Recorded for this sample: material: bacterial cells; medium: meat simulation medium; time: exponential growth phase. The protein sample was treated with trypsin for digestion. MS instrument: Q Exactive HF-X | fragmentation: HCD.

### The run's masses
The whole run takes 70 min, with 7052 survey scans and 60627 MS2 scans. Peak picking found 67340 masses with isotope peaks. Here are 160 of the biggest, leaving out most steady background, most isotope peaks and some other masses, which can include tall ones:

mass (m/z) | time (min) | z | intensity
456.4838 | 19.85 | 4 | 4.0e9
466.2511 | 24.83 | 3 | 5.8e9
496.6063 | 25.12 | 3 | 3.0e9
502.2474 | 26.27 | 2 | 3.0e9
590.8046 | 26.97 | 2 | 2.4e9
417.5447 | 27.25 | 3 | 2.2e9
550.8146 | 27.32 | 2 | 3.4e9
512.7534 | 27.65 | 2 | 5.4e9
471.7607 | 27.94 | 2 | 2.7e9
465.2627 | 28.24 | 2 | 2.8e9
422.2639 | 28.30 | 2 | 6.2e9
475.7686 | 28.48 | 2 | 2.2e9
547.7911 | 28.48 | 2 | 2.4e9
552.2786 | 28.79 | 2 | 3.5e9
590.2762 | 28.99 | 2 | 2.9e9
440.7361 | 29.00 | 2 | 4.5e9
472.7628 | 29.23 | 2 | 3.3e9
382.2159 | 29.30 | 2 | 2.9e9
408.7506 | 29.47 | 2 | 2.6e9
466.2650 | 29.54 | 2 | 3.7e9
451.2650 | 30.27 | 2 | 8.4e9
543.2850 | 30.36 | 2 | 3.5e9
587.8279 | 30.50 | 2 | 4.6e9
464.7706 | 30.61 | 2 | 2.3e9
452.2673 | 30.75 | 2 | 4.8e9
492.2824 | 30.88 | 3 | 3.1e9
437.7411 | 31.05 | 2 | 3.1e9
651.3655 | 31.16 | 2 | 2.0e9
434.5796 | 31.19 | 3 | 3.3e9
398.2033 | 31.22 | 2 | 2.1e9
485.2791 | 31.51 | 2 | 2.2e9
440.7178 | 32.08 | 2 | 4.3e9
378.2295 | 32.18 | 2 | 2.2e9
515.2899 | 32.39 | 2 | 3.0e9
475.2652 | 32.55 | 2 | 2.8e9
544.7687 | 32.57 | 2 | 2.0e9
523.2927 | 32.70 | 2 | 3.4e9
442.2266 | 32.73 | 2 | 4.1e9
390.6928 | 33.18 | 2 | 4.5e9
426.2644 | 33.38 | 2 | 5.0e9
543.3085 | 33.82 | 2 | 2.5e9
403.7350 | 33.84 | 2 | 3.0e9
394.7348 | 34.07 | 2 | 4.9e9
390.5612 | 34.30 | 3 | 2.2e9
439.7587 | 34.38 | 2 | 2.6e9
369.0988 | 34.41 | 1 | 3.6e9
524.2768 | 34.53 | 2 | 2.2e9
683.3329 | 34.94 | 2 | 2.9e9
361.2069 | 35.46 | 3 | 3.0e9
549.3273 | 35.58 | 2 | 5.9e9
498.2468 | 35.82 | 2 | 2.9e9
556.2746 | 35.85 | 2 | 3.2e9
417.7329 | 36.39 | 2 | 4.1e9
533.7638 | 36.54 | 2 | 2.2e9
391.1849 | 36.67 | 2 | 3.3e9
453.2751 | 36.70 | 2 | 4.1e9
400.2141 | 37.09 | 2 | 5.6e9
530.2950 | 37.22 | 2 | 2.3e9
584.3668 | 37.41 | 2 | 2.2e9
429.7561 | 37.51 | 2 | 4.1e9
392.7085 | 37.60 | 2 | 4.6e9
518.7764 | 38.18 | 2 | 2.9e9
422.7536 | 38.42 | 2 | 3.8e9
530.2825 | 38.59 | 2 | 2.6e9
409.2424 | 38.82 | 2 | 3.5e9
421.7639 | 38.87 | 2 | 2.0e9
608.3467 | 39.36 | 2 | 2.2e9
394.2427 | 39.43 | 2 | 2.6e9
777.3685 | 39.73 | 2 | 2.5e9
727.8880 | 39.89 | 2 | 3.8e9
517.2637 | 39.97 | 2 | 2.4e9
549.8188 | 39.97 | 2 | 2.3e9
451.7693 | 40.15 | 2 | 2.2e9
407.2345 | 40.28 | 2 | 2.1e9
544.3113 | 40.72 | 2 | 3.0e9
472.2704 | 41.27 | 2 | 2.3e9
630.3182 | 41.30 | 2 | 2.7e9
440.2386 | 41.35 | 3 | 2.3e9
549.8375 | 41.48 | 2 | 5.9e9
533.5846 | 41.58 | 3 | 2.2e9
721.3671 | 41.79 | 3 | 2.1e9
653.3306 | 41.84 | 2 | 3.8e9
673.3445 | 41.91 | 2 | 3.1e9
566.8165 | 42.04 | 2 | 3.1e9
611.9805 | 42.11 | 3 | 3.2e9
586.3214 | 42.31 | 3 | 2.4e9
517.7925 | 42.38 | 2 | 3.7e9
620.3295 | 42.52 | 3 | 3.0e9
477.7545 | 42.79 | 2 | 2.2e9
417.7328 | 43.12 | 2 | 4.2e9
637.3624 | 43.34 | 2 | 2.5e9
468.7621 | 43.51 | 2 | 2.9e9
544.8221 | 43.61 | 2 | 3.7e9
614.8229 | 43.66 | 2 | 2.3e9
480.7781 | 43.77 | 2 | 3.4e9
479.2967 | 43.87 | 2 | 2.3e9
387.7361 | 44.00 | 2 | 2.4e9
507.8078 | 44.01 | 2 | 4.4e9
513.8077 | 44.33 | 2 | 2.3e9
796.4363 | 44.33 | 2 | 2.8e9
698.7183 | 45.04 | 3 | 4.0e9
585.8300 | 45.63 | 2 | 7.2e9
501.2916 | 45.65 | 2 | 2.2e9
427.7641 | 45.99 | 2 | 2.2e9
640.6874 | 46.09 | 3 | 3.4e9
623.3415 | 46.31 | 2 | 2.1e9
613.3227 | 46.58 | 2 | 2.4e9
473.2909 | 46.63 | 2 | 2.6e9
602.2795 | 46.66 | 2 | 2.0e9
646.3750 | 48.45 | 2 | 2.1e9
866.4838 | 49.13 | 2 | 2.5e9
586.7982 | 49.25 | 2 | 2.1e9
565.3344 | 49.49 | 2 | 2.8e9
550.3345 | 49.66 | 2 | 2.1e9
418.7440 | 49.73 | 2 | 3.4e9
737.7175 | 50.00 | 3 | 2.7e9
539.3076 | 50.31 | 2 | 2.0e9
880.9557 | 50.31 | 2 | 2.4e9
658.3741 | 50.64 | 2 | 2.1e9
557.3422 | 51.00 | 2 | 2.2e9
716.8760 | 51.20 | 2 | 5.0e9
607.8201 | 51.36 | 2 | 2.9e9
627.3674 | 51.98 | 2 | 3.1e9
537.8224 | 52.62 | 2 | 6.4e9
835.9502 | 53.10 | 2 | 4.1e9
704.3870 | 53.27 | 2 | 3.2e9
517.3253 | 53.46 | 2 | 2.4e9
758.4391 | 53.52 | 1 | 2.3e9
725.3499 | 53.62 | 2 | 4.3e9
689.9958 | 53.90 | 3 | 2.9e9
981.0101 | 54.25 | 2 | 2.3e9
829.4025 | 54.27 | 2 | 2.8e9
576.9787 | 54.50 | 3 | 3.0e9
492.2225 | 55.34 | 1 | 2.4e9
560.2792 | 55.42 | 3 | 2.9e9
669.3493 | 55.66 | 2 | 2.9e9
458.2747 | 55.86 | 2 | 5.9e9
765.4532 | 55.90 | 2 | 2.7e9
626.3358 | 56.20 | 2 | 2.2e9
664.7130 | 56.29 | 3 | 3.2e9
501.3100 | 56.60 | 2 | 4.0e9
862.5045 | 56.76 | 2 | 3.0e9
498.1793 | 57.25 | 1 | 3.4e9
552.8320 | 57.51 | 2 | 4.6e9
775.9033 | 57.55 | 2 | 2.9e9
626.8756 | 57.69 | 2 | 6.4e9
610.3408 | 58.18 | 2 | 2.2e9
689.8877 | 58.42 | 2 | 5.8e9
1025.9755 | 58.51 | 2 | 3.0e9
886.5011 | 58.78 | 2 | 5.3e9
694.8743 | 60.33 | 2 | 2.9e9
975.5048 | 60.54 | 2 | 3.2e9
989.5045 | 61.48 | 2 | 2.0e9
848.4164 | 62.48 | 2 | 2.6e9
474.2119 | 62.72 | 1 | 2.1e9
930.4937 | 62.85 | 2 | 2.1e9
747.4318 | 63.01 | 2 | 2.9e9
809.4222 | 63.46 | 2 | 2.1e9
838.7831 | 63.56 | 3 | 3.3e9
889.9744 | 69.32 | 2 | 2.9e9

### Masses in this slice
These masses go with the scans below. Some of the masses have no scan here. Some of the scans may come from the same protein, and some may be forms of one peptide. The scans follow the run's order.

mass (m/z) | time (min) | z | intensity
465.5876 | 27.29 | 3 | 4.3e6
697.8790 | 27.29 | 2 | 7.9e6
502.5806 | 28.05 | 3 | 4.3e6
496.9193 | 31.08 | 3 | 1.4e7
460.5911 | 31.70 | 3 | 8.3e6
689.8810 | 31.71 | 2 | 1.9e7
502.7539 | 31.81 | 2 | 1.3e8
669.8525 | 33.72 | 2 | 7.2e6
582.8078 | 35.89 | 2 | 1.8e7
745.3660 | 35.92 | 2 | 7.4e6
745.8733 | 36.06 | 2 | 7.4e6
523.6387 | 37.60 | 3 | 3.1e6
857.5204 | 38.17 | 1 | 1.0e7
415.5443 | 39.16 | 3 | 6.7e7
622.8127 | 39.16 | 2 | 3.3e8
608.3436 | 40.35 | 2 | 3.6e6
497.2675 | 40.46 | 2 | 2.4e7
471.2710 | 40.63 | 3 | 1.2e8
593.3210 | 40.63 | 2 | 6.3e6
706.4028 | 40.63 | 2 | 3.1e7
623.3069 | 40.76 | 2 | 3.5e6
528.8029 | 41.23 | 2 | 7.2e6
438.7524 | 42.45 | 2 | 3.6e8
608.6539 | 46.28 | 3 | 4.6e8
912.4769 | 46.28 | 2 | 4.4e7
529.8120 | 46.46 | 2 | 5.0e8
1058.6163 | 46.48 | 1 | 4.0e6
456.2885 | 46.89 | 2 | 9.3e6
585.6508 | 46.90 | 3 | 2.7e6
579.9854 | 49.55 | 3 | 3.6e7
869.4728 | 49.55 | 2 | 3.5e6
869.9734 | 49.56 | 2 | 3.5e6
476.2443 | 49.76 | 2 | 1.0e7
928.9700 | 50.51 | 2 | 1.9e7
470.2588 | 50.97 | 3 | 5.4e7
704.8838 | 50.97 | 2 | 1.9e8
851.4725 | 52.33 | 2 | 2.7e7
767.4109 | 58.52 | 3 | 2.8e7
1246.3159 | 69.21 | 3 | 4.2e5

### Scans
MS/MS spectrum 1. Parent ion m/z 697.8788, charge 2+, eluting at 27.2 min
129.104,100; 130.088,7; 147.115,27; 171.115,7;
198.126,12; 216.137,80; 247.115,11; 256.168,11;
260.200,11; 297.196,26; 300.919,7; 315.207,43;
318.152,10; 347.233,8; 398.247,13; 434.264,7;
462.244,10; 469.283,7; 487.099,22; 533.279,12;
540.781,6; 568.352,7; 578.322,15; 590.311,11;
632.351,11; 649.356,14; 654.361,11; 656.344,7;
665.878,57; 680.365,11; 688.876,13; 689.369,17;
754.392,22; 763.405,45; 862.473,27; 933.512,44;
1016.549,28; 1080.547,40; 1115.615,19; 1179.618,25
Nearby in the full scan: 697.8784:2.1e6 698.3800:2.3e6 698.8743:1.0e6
Peptide call: SKVM[Oxidation]AVNAGSSSLK (high, 99%)
Protein: Acetate kinase (ackA, A0AB35G0G8)
Explained peaks:
y1-H2O	129.104
y1-NH3	130.088
y1	147.115
internal AV	171.115
b2-H2O	198.126
b2	216.137
internal VM[Oxidation]	247.115
y2	260.200
b3-H2O	297.196
b3	315.207
internal VM[Oxidation]A	318.152
y3	347.233
b4-CH4SO	398.247
y4	434.264
b4	462.244
b5-CH4SO	469.283
b5	533.279
y11^2	540.781
b6-CH4SO	568.352
y6	578.322
y12^2	590.311
b6	632.351
y7	649.356
y13^2	654.361
precursor-CH4SO^2	665.878
precursor-H2O^2	688.876
precursor-NH3^2	689.369
y8	763.405
y9	862.473
y10	933.512
y11-CH4SO	1016.549
y11	1080.547
y12-CH4SO	1115.615
y12	1179.618

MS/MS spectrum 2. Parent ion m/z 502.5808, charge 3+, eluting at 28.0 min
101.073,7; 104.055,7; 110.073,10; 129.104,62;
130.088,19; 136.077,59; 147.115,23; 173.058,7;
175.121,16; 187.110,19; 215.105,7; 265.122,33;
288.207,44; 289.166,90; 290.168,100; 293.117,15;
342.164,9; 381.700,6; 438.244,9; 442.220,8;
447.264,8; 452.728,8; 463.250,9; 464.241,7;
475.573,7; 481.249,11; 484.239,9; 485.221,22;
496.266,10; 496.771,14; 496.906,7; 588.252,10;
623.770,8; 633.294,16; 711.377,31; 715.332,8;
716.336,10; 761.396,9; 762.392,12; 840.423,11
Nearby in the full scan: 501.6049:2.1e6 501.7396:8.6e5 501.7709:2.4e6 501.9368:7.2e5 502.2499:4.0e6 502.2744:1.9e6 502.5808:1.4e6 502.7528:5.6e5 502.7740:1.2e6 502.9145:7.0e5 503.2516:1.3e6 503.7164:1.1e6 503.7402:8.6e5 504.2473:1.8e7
Peptide call: N[Deamidated]GGQKFEHEM[Oxidation]AIK (medium, 75%)
Protein: Acetate kinase (ackA, A0AB35G0G8), if the peptide is right
Explained peaks:
immonium Q	101.073
immonium M	104.055
immonium H	110.073
y1-H2O	129.104
y1-NH3	130.088
y1	147.115
b2	173.058
y12^3	464.241
precursor-CH4SO^3	481.249
precursor-NH3^3	496.906
b10^2	588.252
b11^2	623.770

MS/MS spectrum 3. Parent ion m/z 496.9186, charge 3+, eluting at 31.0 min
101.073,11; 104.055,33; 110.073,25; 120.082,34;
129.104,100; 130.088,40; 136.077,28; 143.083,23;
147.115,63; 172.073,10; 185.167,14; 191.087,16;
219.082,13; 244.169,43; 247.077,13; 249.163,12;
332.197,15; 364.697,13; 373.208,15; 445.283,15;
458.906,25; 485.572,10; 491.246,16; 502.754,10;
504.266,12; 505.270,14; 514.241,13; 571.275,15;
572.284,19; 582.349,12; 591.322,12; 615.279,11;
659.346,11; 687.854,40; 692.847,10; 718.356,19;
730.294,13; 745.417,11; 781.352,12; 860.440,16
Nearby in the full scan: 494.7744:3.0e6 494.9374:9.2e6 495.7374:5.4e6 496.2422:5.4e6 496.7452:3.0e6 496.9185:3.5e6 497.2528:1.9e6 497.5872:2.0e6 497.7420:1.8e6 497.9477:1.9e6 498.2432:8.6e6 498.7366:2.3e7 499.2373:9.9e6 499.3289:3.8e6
Peptide call: NGGQKFEHEMAIK (high, 99%)
Protein: Acetate kinase (ackA, A0AB35G0G8)
Explained peaks:
immonium Q	101.073
immonium M	104.055
immonium H	110.073
immonium F	120.082
y1-H2O	129.104
y1-NH3	130.088
y1	147.115
b2	172.073
y6^2	364.697
y12^3	458.906
precursor-NH3^3	491.246
y8^2	502.754
b9^2	514.241
y5	591.322
b11^2	615.279
y11^2	659.346
y12^2	687.854

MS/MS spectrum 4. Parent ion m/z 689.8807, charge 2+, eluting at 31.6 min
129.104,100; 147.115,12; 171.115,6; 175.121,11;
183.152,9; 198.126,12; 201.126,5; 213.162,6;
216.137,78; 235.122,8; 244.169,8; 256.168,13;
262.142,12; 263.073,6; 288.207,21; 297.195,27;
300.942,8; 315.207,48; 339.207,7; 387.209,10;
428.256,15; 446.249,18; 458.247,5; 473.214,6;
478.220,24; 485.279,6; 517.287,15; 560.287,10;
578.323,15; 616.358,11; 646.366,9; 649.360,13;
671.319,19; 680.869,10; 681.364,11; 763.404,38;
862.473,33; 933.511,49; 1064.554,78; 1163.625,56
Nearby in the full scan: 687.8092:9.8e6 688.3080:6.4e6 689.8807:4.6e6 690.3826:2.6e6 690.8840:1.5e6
Relative to scan 1, this peptide measures about 16.00 Da lighter. The peaks in common include scan 1's b2, b3, y1, y6, y7, y8, y9 and y10. Shifted by that mass: scan 1's b4 to 446.249, b5 to 517.287, b6 to 616.358, y11 to 1064.554, y12 to 1163.625.
Peptide call: SKVMAVNAGSSSLK (high, 99%)
Protein: Acetate kinase (ackA, A0AB35G0G8)
Explained peaks:
y1-H2O	129.104
y1	147.115
internal AV	171.115
b2-H2O	198.126
internal SL	201.126
b2	216.137
b3-H2O	297.195
b3	315.207
b4	446.249
b5	517.287
b12^2	560.287
y6	578.323
b6	616.358
y13^2	646.366
y7	649.360
precursor-H2O^2	680.869
precursor-NH3^2	681.364
y8	763.404
y9	862.473
y10	933.511
y11	1064.554
y12	1163.625

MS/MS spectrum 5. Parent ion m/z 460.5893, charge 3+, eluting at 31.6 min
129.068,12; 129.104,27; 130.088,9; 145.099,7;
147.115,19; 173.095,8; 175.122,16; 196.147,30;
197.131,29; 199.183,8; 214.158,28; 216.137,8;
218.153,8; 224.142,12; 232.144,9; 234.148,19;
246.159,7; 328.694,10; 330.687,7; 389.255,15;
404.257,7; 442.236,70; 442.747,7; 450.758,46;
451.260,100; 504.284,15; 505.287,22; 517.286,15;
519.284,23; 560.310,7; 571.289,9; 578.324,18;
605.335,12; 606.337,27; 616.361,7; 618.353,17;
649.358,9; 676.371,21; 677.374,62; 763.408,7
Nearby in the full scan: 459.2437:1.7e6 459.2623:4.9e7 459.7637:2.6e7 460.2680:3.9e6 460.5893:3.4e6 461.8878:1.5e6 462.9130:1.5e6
Peptide call: SKVMAVNAGSSSLK isolated at M+1 (fairly high, 90%)
Protein: Acetate kinase (ackA, A0AB35G0G8)
Explained peaks:
y1-H2O	129.104
y1-NH3	130.088
y1	147.115
b2	216.137
y5-NH3	504.284
y5-NH3 iso1	505.287
b5	517.286
y6-H2O	560.310
y6	578.324
b6	616.361
y7	649.358
y8	763.408

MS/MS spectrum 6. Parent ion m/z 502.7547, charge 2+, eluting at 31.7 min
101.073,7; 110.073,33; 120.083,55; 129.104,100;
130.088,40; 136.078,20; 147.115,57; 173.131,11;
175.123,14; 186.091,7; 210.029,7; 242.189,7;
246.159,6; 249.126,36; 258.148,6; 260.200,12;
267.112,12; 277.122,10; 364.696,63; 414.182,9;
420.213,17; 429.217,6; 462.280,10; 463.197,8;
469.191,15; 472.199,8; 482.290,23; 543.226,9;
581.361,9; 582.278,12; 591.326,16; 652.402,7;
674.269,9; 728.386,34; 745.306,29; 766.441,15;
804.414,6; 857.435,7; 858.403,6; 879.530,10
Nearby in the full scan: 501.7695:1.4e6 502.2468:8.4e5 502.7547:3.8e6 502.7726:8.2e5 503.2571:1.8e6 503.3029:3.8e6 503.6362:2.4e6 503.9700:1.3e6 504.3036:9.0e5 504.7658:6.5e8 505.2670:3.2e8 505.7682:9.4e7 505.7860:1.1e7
Against scan 3, this peptide measures about 484.24 Da lighter. The peaks in common include scan 3's y1, y5 and y6^2.
Peptide call: FEHEMAIK (high, 99%)
Protein: Acetate kinase (ackA, A0AB35G0G8)
Explained peaks:
immonium H	110.073
immonium F	120.083
y1-H2O	129.104
y1-NH3	130.088
y1	147.115
a2	249.126
y2	260.200
internal EH	267.112
b2	277.122
y6^2	364.696
b3	414.182
y7-H2O^2	420.213
y7^2	429.217
y4	462.280
internal HEMA	469.191
b4	543.226
y5	591.326
b5	674.269
y6	728.386
b6	745.306
y7	857.435
Likely interfering peptide: IKTTGQLNAVHVAR (3+), giving y1 175.123, b2 242.189, y2 246.159, y4 482.290, y5 581.361, y6 652.402, y7 766.441, y8 879.530

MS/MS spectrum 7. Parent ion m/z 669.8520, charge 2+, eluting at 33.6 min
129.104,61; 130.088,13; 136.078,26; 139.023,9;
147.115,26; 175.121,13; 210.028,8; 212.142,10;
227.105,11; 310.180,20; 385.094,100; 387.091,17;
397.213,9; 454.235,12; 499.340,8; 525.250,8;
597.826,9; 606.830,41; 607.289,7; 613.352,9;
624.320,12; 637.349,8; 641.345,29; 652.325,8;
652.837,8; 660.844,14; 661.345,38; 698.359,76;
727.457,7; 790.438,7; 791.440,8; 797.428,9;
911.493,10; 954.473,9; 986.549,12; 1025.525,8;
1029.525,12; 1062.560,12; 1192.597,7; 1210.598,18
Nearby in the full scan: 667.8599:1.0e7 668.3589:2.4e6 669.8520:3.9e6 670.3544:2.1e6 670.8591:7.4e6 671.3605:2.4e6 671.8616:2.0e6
Peptide call: KGQNNVPFGSYK (high, 99%)
Protein: Site-specific DNA-methyltransferase (adenine-specific) (KII88_03935, A0AB35FYL3)
Explained peaks:
y1-H2O	129.104
y1-NH3	130.088
immonium Y	136.078
y1	147.115
y2	310.180
y3	397.213
y4	454.235
b5-NH3	525.250
a6	613.352
b6-NH3	624.320
b6	641.345
precursor-H2O^2	660.844
precursor-NH3^2	661.345
y6	698.359
y7	797.428
y9	1025.525
b10	1029.525
b11	1192.597
y11	1210.598

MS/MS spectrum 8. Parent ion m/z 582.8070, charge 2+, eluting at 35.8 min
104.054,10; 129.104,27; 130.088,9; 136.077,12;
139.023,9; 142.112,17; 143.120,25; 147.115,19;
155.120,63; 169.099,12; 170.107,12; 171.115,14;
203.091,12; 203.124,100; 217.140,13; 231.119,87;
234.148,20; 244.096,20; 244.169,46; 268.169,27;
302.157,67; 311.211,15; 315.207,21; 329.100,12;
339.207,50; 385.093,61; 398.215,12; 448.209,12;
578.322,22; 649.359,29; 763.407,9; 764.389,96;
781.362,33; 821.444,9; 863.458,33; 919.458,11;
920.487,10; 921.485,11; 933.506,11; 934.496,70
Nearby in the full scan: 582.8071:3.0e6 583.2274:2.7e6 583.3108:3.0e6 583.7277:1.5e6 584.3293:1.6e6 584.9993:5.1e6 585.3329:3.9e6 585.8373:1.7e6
Relative to scan 4, the neutral mass is about 214.15 Da lighter. Recurring here: that scan's y1, y6 and y7.
Peptide call: VMAVN[Deamidated]AGSSSLK (high, 99%)
Protein: Acetate kinase (ackA, A0AB35G0G8)
Explained peaks:
immonium M	104.054
y1-H2O	129.104
y1-NH3	130.088
internal AV-CO	143.120
y1	147.115
internal AV	171.115
a2	203.124
b2	231.119
internal N[Deamidated]AG	244.096
b3	302.157
y6	578.322
y7	649.359
y8	764.389
y9	863.458
y10	934.496

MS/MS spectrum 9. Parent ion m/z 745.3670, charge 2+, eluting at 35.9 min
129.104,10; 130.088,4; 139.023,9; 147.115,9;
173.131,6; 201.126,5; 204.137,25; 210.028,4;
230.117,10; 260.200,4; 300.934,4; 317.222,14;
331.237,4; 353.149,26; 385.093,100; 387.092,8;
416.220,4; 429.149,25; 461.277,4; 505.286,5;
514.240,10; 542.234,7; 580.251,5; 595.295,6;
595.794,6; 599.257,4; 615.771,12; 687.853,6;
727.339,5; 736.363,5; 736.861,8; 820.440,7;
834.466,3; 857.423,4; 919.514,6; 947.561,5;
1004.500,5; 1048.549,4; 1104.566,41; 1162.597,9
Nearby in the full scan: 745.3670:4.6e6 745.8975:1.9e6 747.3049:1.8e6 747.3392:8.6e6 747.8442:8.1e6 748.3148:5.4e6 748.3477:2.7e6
Against scan 3, this peptide measures about 0.99 Da heavier. Recurring here: scan 3's y1 and y12^2. Shifted by that mass, divided by the ion's charge: that scan's b11^2 to 615.771.
Peptide call: N[Deamidated]GGQKFEHEMAIK (fairly high, 90%)
Protein: Acetate kinase (ackA, A0AB35G0G8)
Explained peaks:
y1-H2O	129.104
y1-NH3	130.088
y1	147.115
y2	260.200
y3	331.237
b10^2	580.251
b11^2	615.771
y12^2	687.853
precursor-H2O^2	736.363
precursor-NH3^2	736.861
y7	857.423
y8	1004.500

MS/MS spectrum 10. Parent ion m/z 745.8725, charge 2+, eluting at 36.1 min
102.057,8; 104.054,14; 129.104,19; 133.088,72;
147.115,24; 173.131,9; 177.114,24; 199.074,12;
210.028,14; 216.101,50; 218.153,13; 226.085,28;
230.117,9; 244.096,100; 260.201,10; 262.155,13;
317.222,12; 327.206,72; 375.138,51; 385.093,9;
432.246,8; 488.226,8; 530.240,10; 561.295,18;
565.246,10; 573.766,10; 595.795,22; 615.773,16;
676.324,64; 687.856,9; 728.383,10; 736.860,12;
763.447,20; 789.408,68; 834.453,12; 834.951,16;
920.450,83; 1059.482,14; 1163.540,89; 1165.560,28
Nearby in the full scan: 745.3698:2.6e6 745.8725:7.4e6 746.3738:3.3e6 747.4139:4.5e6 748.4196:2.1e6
Peptide call: N[Deamidated]GGQKFEHEMAIK isolated at M+1 (low, 40%)
Protein: Acetate kinase (ackA, A0AB35G0G8), if the peptide is right
Explained peaks:
immonium E	102.057
immonium M	104.054
y1-H2O	129.104
y1	147.115
y2	260.201
b11^2	615.773
y12^2	687.856
y6	728.383
precursor-NH3^2	736.860

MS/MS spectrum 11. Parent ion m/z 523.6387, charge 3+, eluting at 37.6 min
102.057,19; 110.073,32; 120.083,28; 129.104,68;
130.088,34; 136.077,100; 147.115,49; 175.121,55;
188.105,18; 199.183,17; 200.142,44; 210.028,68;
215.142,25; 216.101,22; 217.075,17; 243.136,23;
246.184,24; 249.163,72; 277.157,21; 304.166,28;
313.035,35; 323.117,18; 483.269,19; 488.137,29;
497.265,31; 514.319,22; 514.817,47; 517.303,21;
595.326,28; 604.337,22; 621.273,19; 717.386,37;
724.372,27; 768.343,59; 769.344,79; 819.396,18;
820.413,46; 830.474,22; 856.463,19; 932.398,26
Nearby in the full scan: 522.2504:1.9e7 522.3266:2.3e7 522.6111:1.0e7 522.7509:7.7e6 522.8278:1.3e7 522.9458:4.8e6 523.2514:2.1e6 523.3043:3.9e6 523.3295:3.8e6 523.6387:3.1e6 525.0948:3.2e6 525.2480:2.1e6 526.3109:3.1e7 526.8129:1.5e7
Peptide call: RLIGTEEGHITLTK isolated at M+1 (low, 45%)
Protein: Acetate kinase (ackA, A0AB35G0G8), if the peptide is right
Explained peaks:
immonium H	110.073
y1-H2O	129.104
y1-NH3	130.088
y1	147.115
b9^2	497.265
precursor-H2O^3	517.303
b11-H2O^2	595.326
b11^2	604.337
b8	856.463

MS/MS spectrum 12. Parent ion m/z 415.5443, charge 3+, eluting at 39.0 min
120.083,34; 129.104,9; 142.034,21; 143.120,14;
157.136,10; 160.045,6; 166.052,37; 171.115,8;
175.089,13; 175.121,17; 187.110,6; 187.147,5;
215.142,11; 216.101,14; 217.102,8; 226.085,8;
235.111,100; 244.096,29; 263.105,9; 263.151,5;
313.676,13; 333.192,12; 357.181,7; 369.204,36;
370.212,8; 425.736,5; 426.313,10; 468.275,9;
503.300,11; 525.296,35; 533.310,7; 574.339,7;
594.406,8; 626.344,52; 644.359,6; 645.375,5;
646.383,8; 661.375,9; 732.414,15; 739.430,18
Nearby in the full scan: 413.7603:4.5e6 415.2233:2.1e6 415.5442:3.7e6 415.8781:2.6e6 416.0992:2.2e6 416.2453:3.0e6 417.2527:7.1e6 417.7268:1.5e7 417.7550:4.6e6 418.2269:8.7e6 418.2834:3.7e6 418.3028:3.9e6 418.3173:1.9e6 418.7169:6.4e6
Peptide call: DFNEITGVGHR (high, 99%)
Protein: Acetate kinase (ackA, A0AB35G0G8)
Explained peaks:
immonium F	120.083
y1	175.121
internal IT-CO	187.147
internal IT	215.142
internal NE-CO	216.101
internal NE-H2O	226.085
a2	235.111
internal NE	244.096
b2	263.105
y5^2	263.151
y6^2	313.676
internal NEI	357.181
y3	369.204
y8-H2O^2	425.736
y4	468.275
y5	525.296
y6	626.344
y7	739.430

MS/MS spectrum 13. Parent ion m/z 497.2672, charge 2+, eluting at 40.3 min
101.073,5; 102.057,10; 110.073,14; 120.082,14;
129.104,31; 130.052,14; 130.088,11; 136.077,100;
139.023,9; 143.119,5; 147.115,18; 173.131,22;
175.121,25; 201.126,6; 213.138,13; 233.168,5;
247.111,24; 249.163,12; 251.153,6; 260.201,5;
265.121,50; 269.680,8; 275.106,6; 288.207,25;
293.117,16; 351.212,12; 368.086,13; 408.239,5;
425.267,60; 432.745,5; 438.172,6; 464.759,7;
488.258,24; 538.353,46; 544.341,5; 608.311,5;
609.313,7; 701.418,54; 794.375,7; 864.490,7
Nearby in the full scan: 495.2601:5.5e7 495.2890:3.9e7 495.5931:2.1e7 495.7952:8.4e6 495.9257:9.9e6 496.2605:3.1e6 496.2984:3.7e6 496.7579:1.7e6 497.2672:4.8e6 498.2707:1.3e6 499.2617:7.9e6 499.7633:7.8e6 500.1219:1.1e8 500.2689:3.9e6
Peptide call: EYYLHLR (high, 99%)
Protein: Site-specific DNA-methyltransferase (adenine-specific) (KII88_03935, A0AB35FYL3)
Explained peaks:
a1	102.057
immonium H	110.073
immonium Y	136.077
y1	175.121
internal LH	251.153
a2	265.121
y4^2	269.680
b2-H2O	275.106
y2	288.207
b2	293.117
y5^2	351.212
y3-NH3	408.239
y3	425.267
y6^2	432.745
b3-H2O	438.172
precursor-H2O^2	488.258
y4	538.353
y5	701.418
y6	864.490

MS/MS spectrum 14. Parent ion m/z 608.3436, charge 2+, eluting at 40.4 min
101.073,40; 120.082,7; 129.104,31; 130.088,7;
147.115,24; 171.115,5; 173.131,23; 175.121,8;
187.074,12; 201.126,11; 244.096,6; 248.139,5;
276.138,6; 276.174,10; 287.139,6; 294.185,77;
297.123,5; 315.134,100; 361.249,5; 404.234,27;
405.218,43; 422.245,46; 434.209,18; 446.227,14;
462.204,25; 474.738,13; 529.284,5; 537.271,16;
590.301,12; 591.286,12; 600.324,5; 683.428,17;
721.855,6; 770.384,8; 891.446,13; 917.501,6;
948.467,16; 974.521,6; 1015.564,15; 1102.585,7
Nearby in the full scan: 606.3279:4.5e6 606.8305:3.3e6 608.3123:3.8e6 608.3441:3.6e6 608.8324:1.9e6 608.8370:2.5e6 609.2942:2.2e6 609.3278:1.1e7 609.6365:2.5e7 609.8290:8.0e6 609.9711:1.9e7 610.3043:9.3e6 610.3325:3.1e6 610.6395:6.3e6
Peptide call: IGQENAEITIK (fairly high, 90%)
Protein: Acetate kinase (ackA, A0AB35G0G8)
Explained peaks:
immonium Q	101.073
y1-H2O	129.104
y1-NH3	130.088
y1	147.115
b2	171.115
y3	361.249
y8	917.501
y10	1102.585

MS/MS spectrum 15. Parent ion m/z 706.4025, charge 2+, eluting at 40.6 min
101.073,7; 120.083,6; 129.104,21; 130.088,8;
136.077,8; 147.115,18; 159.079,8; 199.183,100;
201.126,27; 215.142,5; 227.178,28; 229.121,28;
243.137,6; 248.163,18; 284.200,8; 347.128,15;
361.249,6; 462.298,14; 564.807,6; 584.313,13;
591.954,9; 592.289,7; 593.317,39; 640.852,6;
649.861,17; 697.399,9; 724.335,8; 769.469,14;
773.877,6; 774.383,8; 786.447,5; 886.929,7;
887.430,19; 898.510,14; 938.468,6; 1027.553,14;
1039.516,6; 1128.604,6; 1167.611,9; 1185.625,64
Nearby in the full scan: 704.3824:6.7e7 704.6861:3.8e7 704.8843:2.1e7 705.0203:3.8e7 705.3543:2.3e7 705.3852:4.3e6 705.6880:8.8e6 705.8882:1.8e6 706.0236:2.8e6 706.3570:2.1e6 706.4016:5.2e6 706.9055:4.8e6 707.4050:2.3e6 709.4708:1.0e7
Peptide call: LIGTEEGHITLTK (high, 99%)
Protein: Acetate kinase (ackA, A0AB35G0G8)
Explained peaks:
y1-H2O	129.104
y1-NH3	130.088
y1	147.115
internal GT	159.079
a2	199.183
internal IT	215.142
b2	227.178
y2	248.163
b3	284.200
y3	361.249
y4	462.298
y10^2	564.807
y11-H2O^2	584.313
y11^2	593.317
y12-H2O^2	640.852
y12^2	649.861
precursor-H2O^2	697.399
y7	769.469
y8	898.510
y9	1027.553
y10	1128.604
y11-H2O	1167.611
y11	1185.625

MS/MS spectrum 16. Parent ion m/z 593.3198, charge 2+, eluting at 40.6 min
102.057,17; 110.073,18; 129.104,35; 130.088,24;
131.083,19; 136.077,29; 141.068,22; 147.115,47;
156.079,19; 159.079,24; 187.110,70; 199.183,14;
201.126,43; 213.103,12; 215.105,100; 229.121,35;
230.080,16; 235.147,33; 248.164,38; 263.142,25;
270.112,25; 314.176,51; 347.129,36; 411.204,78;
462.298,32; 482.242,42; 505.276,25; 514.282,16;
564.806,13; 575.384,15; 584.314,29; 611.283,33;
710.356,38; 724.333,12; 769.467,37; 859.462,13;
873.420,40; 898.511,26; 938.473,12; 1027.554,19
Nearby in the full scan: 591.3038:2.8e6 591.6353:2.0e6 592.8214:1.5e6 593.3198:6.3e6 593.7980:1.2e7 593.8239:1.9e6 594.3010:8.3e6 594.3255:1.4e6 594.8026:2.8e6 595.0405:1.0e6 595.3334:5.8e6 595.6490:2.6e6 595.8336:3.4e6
Compared with scan 15, the neutral mass is about 226.17 Da lighter. The two peak together, so the shorter may have broken off the longer in the ion source. The peaks in common include scan 15's y1, y2, y4, y7, y8, y9 and y10^2.
Peptide call: GTEEGHITLTK (high, 99%)
Protein: Acetate kinase (ackA, A0AB35G0G8)
Explained peaks:
immonium E	102.057
immonium H	110.073
y1-H2O	129.104
y1-NH3	130.088
a2	131.083
b2-H2O	141.068
y1	147.115
b2	159.079
y2	248.164
b3-H2O	270.112
y4	462.298
y9-H2O^2	505.276
y9^2	514.282
y10^2	564.806
y5	575.384
precursor-H2O^2	584.314
b7	724.333
y7	769.467
y8	898.511
b9	938.473
y9	1027.554

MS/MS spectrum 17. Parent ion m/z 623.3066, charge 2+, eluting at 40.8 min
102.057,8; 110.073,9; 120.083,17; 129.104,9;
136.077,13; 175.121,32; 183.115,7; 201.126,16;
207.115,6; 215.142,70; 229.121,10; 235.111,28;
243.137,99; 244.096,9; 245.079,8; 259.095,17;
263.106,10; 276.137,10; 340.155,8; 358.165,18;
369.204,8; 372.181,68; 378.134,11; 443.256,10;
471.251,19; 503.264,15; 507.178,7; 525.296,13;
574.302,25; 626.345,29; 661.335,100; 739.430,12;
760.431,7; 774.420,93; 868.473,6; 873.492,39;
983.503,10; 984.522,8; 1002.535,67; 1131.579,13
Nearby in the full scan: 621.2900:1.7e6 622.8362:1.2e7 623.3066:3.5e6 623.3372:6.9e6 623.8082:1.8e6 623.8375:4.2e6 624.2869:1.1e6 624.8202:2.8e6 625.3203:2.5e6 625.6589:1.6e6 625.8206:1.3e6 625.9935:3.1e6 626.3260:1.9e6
Relative to scan 12, this peptide measures about 0.99 Da heavier. The peaks in common include that scan's b2, y1, y3, y5, y6 and y7.
Peptide call: DFN[Deamidated]EITGVGHR (high, 99%)
Protein: Acetate kinase (ackA, A0AB35G0G8)
Explained peaks:
immonium E	102.057
immonium H	110.073
immonium F	120.083
y1	175.121
a2	235.111
b2	263.106
y3	369.204
b3	378.134
b4	507.178
y5	525.296
y6	626.345
y7	739.430
y8	868.473
y9	983.503

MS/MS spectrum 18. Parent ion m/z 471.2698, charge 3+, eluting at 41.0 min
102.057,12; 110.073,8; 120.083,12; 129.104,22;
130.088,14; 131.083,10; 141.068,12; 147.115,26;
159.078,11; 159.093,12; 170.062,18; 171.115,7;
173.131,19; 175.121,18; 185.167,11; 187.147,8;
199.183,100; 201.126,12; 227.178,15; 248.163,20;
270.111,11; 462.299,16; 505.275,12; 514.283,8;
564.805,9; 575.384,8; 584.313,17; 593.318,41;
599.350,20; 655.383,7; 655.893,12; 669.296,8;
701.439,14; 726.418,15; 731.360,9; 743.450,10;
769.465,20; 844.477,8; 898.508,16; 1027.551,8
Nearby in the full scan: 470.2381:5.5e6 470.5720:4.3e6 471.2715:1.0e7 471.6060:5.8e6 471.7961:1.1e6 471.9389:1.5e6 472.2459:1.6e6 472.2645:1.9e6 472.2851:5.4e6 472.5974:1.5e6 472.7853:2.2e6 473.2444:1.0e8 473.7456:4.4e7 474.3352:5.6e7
Same neutral mass as scan 15, at another charge and at about the same time. Recurring here: that scan's y1, y2, y4, y7, y8, y9, y10^2 and y11^2.
Peptide call: LIGTEEGHITLTK (high, 99%)
Protein: Acetate kinase (ackA, A0AB35G0G8)
Explained peaks:
immonium E	102.057
immonium H	110.073
y1-H2O	129.104
y1-NH3	130.088
internal GT-CO	131.083
internal GT-H2O	141.068
y1	147.115
internal GT	159.078
internal IG	171.115
a2	199.183
b2	227.178
y2	248.163
y4	462.299
y9-H2O^2	505.275
y10^2	564.805
y5	575.384
y11-H2O^2	584.313
y11^2	593.318
y7	769.465
y8	898.508
y9	1027.551

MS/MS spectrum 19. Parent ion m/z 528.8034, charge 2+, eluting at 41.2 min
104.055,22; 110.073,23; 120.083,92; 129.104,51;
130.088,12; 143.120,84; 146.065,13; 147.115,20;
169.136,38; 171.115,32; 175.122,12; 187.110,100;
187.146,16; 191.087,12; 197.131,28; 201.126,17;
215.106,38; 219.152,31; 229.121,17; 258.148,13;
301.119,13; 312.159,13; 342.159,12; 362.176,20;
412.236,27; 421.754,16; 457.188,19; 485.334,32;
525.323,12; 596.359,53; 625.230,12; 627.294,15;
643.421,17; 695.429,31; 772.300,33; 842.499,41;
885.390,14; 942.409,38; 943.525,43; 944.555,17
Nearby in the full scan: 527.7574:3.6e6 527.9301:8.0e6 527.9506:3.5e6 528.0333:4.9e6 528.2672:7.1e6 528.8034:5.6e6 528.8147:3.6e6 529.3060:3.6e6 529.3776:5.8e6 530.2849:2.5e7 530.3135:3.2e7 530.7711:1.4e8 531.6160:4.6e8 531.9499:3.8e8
Peptide call: DVFVALHQK (high, 99%)
Protein: Site-specific DNA-methyltransferase (adenine-specific) (KII88_03935, A0AB35FYL3)
Explained peaks:
immonium H	110.073
immonium F	120.083
y1-H2O	129.104
y1-NH3	130.088
internal VA-CO	143.120
y1	147.115
internal VA	171.115
a2	187.110
b2	215.106
y2-NH3	258.148
b3	362.176
y3	412.236
y7^2	421.754
y4	525.323
y5	596.359
y6	695.429
y7	842.499

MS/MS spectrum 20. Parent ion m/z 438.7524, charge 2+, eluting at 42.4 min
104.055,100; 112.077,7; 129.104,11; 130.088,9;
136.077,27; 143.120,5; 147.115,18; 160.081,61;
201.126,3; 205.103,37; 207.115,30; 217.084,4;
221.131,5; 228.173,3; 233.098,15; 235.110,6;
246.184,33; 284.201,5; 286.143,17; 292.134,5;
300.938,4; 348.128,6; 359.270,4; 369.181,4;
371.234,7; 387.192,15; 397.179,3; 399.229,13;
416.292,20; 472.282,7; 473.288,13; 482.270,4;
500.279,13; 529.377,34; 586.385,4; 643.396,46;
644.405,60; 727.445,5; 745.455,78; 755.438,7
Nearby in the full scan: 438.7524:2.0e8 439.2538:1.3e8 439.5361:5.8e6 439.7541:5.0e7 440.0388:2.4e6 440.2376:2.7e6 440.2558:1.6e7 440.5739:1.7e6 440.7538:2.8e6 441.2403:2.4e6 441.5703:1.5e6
Peptide call: MTDLGIVK (high, 99%)
Protein: Acetate kinase (ackA, A0AB35G0G8)
Explained peaks:
immonium M	104.055
y1-H2O	129.104
y1-NH3	130.088
y1	147.115
a2	205.103
internal TD	217.084
y2-H2O	228.173
b2	233.098
y2	246.184
internal LGI	284.201
internal DLG	286.143
b3	348.128
y3	359.270
internal TDLG	387.192
internal DLGI	399.229
y4	416.292
y5	529.377
y6	644.405
y7-H2O	727.445
y7	745.455

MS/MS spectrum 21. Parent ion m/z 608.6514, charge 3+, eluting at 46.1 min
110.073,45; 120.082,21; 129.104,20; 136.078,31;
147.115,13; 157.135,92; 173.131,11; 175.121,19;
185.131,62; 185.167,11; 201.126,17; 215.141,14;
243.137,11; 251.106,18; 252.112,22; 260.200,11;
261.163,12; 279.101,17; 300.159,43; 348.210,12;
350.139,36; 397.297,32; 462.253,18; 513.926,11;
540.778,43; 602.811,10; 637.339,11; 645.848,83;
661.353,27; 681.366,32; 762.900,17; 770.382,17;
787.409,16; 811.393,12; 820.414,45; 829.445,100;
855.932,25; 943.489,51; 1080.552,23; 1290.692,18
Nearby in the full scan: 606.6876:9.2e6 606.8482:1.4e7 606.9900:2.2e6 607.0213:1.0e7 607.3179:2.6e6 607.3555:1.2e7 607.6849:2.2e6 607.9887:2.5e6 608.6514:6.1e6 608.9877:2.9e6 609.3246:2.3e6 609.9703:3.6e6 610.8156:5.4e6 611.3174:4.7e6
Peptide call: LADYAPLHNPANAMGIR (high, 99%)
Protein: Acetate kinase (ackA, A0AB35G0G8)
Explained peaks:
immonium H	110.073
immonium Y	136.078
a2	157.135
y1	175.121
b2	185.131
internal DY-CO	251.106
internal HN	252.112
internal DY	279.101
b3	300.159
internal PLH	348.210
internal ADY	350.139
internal PLHN	462.253
y10^2	540.778
y12-NH3^2	637.339
y12^2	645.848
y6	661.353
y13^2	681.366
y14^2	762.900
y15^2	820.414
y8	829.445
y16^2	855.932
y9	943.489
y10	1080.552
y12	1290.692

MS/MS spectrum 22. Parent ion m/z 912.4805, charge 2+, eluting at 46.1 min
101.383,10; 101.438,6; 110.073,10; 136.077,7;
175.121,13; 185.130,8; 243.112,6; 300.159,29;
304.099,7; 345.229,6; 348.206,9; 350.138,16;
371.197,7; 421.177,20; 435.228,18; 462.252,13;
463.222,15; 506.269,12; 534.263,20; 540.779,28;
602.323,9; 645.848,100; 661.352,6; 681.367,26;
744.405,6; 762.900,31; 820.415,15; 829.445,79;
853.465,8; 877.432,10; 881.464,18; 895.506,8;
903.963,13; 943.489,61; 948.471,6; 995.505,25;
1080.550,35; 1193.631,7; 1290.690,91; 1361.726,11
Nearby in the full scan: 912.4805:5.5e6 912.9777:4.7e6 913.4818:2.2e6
The same neutral mass as scan 21, in a different charge state and at about the same time. Shared peaks include that scan's y9, y10, y10^2, y12, y12^2, y13^2, y14^2 and y15^2.
Peptide call: LADYAPLHNPANAMGIR (high, 99%)
Protein: Acetate kinase (ackA, A0AB35G0G8)
Explained peaks:
immonium H	110.073
immonium Y	136.077
y1	175.121
b2	185.130
b3	300.159
y3	345.229
internal PLH	348.206
internal ADY	350.138
internal ADYA	421.177
a4	435.228
internal PLHN	462.252
b4	463.222
a5	506.269
b5	534.263
y10^2	540.779
y12^2	645.848
y6	661.352
y13^2	681.367
b7	744.405
y14^2	762.900
y15^2	820.415
y8	829.445
a8	853.465
b8	881.464
precursor-NH3^2	903.963
y9	943.489
b9	995.505
y10	1080.550
y11	1193.631
y12	1290.690
y13	1361.726

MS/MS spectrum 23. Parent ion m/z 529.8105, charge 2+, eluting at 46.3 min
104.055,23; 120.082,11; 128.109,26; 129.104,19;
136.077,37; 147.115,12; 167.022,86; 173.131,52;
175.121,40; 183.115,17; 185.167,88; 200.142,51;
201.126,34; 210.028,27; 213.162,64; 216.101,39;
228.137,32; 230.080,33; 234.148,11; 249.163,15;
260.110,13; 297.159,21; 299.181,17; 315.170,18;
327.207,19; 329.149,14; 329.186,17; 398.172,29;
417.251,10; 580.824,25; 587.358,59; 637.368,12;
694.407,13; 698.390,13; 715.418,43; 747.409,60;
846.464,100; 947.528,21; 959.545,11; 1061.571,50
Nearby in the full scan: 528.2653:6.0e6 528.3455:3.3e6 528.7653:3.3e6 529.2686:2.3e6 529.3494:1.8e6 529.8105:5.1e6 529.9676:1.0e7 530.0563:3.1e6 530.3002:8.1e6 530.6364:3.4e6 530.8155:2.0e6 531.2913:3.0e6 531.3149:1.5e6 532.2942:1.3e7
Peptide call: VLMQGIIER (high, 99%)
Protein: Acetate kinase (ackA, A0AB35G0G8)
Explained peaks:
immonium M	104.055
y1	175.121
a2	185.167
b2	213.162
y3	417.251
y5	587.358
y6-NH3	698.390
y6	715.418
y7	846.464
y8	959.545
Likely interfering peptide: VTNLVNTVSELKDR (3+), giving b2 201.126, b3 315.170, y6 747.409, y8 947.528, y9 1061.571

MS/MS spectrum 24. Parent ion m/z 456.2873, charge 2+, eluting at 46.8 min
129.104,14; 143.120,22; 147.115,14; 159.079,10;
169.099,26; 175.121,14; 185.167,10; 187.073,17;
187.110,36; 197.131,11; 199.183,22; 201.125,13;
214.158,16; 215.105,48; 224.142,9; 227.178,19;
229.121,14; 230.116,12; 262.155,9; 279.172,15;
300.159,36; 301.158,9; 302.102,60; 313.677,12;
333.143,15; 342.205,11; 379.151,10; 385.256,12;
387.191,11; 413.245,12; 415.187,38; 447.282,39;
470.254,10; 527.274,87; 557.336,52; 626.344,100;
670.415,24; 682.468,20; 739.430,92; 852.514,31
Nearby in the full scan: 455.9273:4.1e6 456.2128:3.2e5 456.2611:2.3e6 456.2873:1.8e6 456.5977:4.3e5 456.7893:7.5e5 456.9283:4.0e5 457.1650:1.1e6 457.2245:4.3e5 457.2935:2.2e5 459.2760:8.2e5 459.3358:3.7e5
Peptide call: QLLPELAK (fairly high, 85%)
Protein: Site-specific DNA-methyltransferase (adenine-specific) (KII88_03935, A0AB35FYL3)
Explained peaks:
y1-H2O	129.104
y1	147.115
y2-NH3	201.125
a2	214.158
b2-H2O	224.142
y5^2	279.172
precursor-H2O^2	447.282
y5	557.336
y6	670.415

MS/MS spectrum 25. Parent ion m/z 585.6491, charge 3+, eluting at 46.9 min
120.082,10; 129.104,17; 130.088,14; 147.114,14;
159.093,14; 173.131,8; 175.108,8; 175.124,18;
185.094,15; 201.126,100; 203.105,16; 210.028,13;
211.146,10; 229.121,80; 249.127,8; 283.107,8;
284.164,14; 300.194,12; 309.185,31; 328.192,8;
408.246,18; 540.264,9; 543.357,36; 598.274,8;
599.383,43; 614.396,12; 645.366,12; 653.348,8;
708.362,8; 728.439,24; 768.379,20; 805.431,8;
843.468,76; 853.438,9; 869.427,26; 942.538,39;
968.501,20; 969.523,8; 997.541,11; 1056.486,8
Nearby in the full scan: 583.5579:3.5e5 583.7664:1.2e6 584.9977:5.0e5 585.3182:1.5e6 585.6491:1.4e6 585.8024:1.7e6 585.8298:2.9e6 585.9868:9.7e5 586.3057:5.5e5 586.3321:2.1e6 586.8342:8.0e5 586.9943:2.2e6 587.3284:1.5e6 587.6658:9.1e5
Peptide call: GVHVM[Oxidation]LSNSDVPLIEK isolated at M+1 (medium, 80%)
Protein: Site-specific DNA-methyltransferase (adenine-specific) (KII88_03935, A0AB35FYL3), if the peptide is right
Explained peaks:
a2	129.104
y1-NH3	130.088
y1	147.114
y5^2	300.194
b5	540.264
y5	599.383
b6	653.348
b10	1056.486

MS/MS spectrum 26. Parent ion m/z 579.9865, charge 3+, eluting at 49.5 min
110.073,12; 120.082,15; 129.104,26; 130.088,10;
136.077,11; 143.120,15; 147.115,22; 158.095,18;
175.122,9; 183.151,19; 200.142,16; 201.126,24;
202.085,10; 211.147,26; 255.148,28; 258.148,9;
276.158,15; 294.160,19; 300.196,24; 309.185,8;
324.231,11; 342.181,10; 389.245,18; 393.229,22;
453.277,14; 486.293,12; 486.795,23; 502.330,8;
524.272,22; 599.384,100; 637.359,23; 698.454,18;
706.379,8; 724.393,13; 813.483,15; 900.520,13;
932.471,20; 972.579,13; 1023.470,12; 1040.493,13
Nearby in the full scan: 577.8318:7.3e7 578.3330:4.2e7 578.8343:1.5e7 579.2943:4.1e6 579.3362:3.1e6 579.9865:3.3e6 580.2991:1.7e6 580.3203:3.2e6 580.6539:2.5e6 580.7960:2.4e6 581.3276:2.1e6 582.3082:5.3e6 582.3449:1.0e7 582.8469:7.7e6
Peptide call: GVHVMLSNSDVPLIEK (high, 99%)
Protein: Site-specific DNA-methyltransferase (adenine-specific) (KII88_03935, A0AB35FYL3)
Explained peaks:
immonium H	110.073
a2	129.104
y1-NH3	130.088
y1	147.115
internal PL-CO	183.151
internal LS	201.126
internal SN	202.085
internal PL	211.147
y2-H2O	258.148
y2	276.158
b3	294.160
y5^2	300.196
internal PLI	324.231
y3	389.245
b4	393.229
internal PLIE	453.277
y4	502.330
b5	524.272
y5	599.384
b6	637.359
y6	698.454
b7-H2O	706.379
b7	724.393
y7	813.483
y8	900.520
b10-NH3	1023.470
b10	1040.493

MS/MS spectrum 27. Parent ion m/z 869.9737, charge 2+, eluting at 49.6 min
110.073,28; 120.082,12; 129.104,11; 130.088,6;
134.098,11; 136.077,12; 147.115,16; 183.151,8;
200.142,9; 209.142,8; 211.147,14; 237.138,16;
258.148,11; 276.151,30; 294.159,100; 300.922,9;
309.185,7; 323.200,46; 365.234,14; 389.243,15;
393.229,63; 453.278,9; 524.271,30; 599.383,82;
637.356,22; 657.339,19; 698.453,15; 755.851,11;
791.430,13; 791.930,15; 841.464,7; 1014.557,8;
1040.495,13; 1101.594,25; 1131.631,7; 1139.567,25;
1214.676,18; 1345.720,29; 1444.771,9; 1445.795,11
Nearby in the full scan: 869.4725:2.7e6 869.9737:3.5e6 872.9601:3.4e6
Peptide call: GVHVMLSNSDVPLIEK isolated at M+1 (high, 99%)
Protein: Site-specific DNA-methyltransferase (adenine-specific) (KII88_03935, A0AB35FYL3)
Explained peaks:
immonium H	110.073
a2	129.104
y1-NH3	130.088
y1	147.115
internal PL-CO	183.151
internal VH-CO	209.142
internal PL	211.147
internal VH	237.138
y2-H2O	258.148
b3-H2O	276.151
b3	294.159
a4	365.234
y3	389.243
b4	393.229
internal PLIE	453.278
b5	524.271
y5	599.383
b6	637.356
y6	698.453
y14^2	791.430
y14^2 iso1	791.930
y9	1014.557
b10	1040.495
y10	1101.594
b11	1139.567
y11	1214.676
y12	1345.720

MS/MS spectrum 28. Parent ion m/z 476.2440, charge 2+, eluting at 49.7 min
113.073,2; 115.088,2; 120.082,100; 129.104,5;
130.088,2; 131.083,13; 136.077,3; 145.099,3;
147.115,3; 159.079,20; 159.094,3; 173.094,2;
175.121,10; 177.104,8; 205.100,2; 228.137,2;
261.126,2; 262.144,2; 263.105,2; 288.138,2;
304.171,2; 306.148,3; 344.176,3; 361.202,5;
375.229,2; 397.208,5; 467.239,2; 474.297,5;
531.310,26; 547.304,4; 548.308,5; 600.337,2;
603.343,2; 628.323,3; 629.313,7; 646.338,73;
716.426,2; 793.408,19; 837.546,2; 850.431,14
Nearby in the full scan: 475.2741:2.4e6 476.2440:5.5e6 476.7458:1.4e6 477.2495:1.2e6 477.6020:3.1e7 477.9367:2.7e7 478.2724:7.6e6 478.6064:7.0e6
Peptide call: TGFN[Deamidated]GLWR (high, 99%)
Protein: Site-specific DNA-methyltransferase (adenine-specific) (KII88_03935, A0AB35FYL3)
Explained peaks:
immonium F	120.082
a2	131.083
b2	159.079
immonium W	159.094
y1	175.121
internal GF-CO	177.104
internal GF	205.100
internal FN[Deamidated]	263.105
b3-H2O	288.138
b3	306.148
y2-NH3	344.176
y2	361.202
y6^2	397.208
precursor-H2O^2	467.239
y4	531.310
y5-NH3	629.313
y5	646.338
y6	793.408
y7	850.431

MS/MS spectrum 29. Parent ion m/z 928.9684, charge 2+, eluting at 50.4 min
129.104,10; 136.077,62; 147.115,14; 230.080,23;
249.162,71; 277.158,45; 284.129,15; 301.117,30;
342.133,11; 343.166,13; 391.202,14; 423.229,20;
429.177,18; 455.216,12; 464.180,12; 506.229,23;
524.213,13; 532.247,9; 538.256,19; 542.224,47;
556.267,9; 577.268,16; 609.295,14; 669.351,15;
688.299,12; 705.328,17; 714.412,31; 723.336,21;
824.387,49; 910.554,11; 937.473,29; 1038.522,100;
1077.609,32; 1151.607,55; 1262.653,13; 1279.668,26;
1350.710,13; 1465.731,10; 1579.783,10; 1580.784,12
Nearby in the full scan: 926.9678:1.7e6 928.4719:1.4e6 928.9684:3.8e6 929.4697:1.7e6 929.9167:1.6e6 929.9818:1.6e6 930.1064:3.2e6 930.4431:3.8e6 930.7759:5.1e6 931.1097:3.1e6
Peptide call: YLNDAQITITNADFEK isolated at M+1 (high, 99%)
Protein: Site-specific DNA-methyltransferase (adenine-specific) (KII88_03935, A0AB35FYL3)
Explained peaks:
y1-H2O	129.104
immonium Y	136.077
y1	147.115
internal ND	230.080
a2	249.162
b2	277.158
internal NDA	301.117
internal LND	343.166
b3	391.202
y3	423.229
internal NDAQ	429.177
b4	506.229
y4	538.256
b5	577.268
y5	609.295
b6-NH3	688.299
b6	705.328
y6	723.336
y7	824.387
y8	937.473
y9	1038.522
y10	1151.607
y11	1279.668
y12	1350.710
y13	1465.731
y14	1579.783
b14	1580.784

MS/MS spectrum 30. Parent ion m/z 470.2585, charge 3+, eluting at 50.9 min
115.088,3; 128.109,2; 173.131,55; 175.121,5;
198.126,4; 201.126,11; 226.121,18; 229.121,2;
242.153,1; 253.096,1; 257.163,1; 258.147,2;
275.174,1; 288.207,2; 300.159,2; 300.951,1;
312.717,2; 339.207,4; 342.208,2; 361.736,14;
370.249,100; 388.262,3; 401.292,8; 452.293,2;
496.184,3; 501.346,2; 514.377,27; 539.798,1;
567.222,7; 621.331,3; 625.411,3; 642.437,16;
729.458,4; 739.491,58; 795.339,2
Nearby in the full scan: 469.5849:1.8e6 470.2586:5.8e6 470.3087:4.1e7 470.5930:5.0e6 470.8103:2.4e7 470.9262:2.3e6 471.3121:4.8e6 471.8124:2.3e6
Peptide call: DHDQAIDILLQK (fairly high, 90%)
Protein: Acetate kinase (ackA, A0AB35G0G8)
Explained peaks:
b2	253.096
y2-H2O	257.163
y2-NH3	258.147
y2	275.174
y3-H2O	370.249
y3	388.262
b4	496.184
y4	501.346
b5	567.222
y6	729.458
b7	795.339

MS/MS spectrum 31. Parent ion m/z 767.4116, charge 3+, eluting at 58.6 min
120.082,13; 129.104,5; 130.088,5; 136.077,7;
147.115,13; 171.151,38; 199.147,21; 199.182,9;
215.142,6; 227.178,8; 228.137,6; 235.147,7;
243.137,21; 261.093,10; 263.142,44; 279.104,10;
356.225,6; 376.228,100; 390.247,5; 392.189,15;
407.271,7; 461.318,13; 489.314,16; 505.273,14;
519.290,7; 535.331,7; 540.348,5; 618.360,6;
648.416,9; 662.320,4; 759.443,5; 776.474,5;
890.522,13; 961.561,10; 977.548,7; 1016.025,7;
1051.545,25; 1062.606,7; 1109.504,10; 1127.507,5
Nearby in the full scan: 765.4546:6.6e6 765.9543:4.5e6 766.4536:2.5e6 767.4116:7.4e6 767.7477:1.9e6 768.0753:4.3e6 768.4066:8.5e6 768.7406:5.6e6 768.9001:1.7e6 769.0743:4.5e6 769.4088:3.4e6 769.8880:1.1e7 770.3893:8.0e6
Peptide call: VVAGGEWFNHSVVVTEEVLTK (low, 60%)
Protein: Acetate kinase (ackA, A0AB35G0G8), if the peptide is right
Explained peaks:
immonium F	120.082
y1-NH3	130.088
y1	147.115
a2	171.151
b2	199.147
y18^2	1016.025
y19^2	1051.545

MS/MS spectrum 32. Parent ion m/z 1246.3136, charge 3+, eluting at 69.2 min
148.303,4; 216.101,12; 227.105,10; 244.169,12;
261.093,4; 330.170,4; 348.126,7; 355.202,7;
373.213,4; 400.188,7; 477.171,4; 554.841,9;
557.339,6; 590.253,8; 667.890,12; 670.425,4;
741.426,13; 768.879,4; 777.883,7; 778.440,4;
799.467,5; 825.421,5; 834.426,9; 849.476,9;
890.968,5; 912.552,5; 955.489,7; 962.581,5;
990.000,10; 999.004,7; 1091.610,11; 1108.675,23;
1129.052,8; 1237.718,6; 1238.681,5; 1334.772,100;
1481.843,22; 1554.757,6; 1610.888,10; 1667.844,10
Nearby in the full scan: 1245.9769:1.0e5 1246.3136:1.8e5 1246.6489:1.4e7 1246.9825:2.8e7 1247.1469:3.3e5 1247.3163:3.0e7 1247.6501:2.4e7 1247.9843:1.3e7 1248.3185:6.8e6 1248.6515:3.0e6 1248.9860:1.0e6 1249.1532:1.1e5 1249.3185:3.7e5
Peptide call: no confident match

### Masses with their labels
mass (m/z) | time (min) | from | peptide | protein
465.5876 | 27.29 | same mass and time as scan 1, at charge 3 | SKVM[Oxidation]AVNAGSSSLK | ackA
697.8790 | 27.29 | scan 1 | SKVM[Oxidation]AVNAGSSSLK | ackA
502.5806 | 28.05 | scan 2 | N[Deamidated]GGQKFEHEM[Oxidation]AIK (uncertain) | ackA, if the peptide is right
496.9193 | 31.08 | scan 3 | NGGQKFEHEMAIK | ackA
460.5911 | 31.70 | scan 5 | SKVMAVNAGSSSLK isolated at M+1 | ackA
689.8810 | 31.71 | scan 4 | SKVMAVNAGSSSLK | ackA
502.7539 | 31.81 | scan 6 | FEHEMAIK | ackA
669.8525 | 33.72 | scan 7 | KGQNNVPFGSYK | Site-specific DNA-methyltransferase (adenine-specific) (A0AB35FYL3)
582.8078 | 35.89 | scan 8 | VMAVN[Deamidated]AGSSSLK | ackA
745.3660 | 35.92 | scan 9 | N[Deamidated]GGQKFEHEMAIK | ackA
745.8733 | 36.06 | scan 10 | N[Deamidated]GGQKFEHEMAIK isolated at M+1 (only a guess) | ackA, if the peptide is right
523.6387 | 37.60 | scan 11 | RLIGTEEGHITLTK isolated at M+1 (only a guess) | ackA, if the peptide is right
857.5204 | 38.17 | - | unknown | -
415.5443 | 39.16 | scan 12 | DFNEITGVGHR | ackA
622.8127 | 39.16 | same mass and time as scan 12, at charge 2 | DFNEITGVGHR | ackA
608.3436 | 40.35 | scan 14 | IGQENAEITIK | ackA
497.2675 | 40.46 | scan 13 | EYYLHLR | Site-specific DNA-methyltransferase (adenine-specific) (A0AB35FYL3)
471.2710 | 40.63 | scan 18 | LIGTEEGHITLTK | ackA
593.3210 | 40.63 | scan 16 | GTEEGHITLTK | ackA
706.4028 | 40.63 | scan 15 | LIGTEEGHITLTK | ackA
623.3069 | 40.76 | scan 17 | DFN[Deamidated]EITGVGHR | ackA
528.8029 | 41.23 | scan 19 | DVFVALHQK | Site-specific DNA-methyltransferase (adenine-specific) (A0AB35FYL3)
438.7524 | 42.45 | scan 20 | MTDLGIVK | ackA
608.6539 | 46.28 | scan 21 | LADYAPLHNPANAMGIR | ackA
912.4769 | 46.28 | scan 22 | LADYAPLHNPANAMGIR | ackA
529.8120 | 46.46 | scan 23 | VLMQGIIER | ackA
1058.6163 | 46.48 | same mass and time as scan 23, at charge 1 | VLMQGIIER | ackA
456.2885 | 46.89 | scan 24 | QLLPELAK | Site-specific DNA-methyltransferase (adenine-specific) (A0AB35FYL3)
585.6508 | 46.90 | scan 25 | GVHVM[Oxidation]LSNSDVPLIEK isolated at M+1 (uncertain) | Site-specific DNA-methyltransferase (adenine-specific) (A0AB35FYL3), if the peptide is right
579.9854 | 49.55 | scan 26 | GVHVMLSNSDVPLIEK | Site-specific DNA-methyltransferase (adenine-specific) (A0AB35FYL3)
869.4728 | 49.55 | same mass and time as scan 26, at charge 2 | GVHVMLSNSDVPLIEK | Site-specific DNA-methyltransferase (adenine-specific) (A0AB35FYL3)
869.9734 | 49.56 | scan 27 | GVHVMLSNSDVPLIEK isolated at M+1 | Site-specific DNA-methyltransferase (adenine-specific) (A0AB35FYL3)
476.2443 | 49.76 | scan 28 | TGFN[Deamidated]GLWR | Site-specific DNA-methyltransferase (adenine-specific) (A0AB35FYL3)
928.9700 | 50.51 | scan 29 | YLNDAQITITNADFEK isolated at M+1 | Site-specific DNA-methyltransferase (adenine-specific) (A0AB35FYL3)
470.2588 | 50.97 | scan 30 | DHDQAIDILLQK | ackA
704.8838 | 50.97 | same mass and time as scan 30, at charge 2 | DHDQAIDILLQK | ackA
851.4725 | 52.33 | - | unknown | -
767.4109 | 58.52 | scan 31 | VVAGGEWFNHSVVVTEEVLTK (uncertain) | ackA, if the peptide is right
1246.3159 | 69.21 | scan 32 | unknown | -

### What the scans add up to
- Scans 1, 3, 4, 5, 6, 8, 9, 12, 14, 15, 16, 17, 18, 20, 21, 22, 23 and 30: 12 peptides of Acetate kinase (ackA, A0AB35G0G8). These scans cover residues 2-15, 26-45, 55-111 and 136-152 of its 415 residues. Scans 2, 10, 11 and 31 may belong here too.
- Scans 7, 13, 19, 24, 26, 27, 28 and 29: 7 peptides of Site-specific DNA-methyltransferase (adenine-specific) (KII88_03935, A0AB35FYL3). These scans cover residues 9-16, 81-87, 113-120, 124-135, 151-166 and 209-233 of its 270 residues. Scan 25 may belong here too.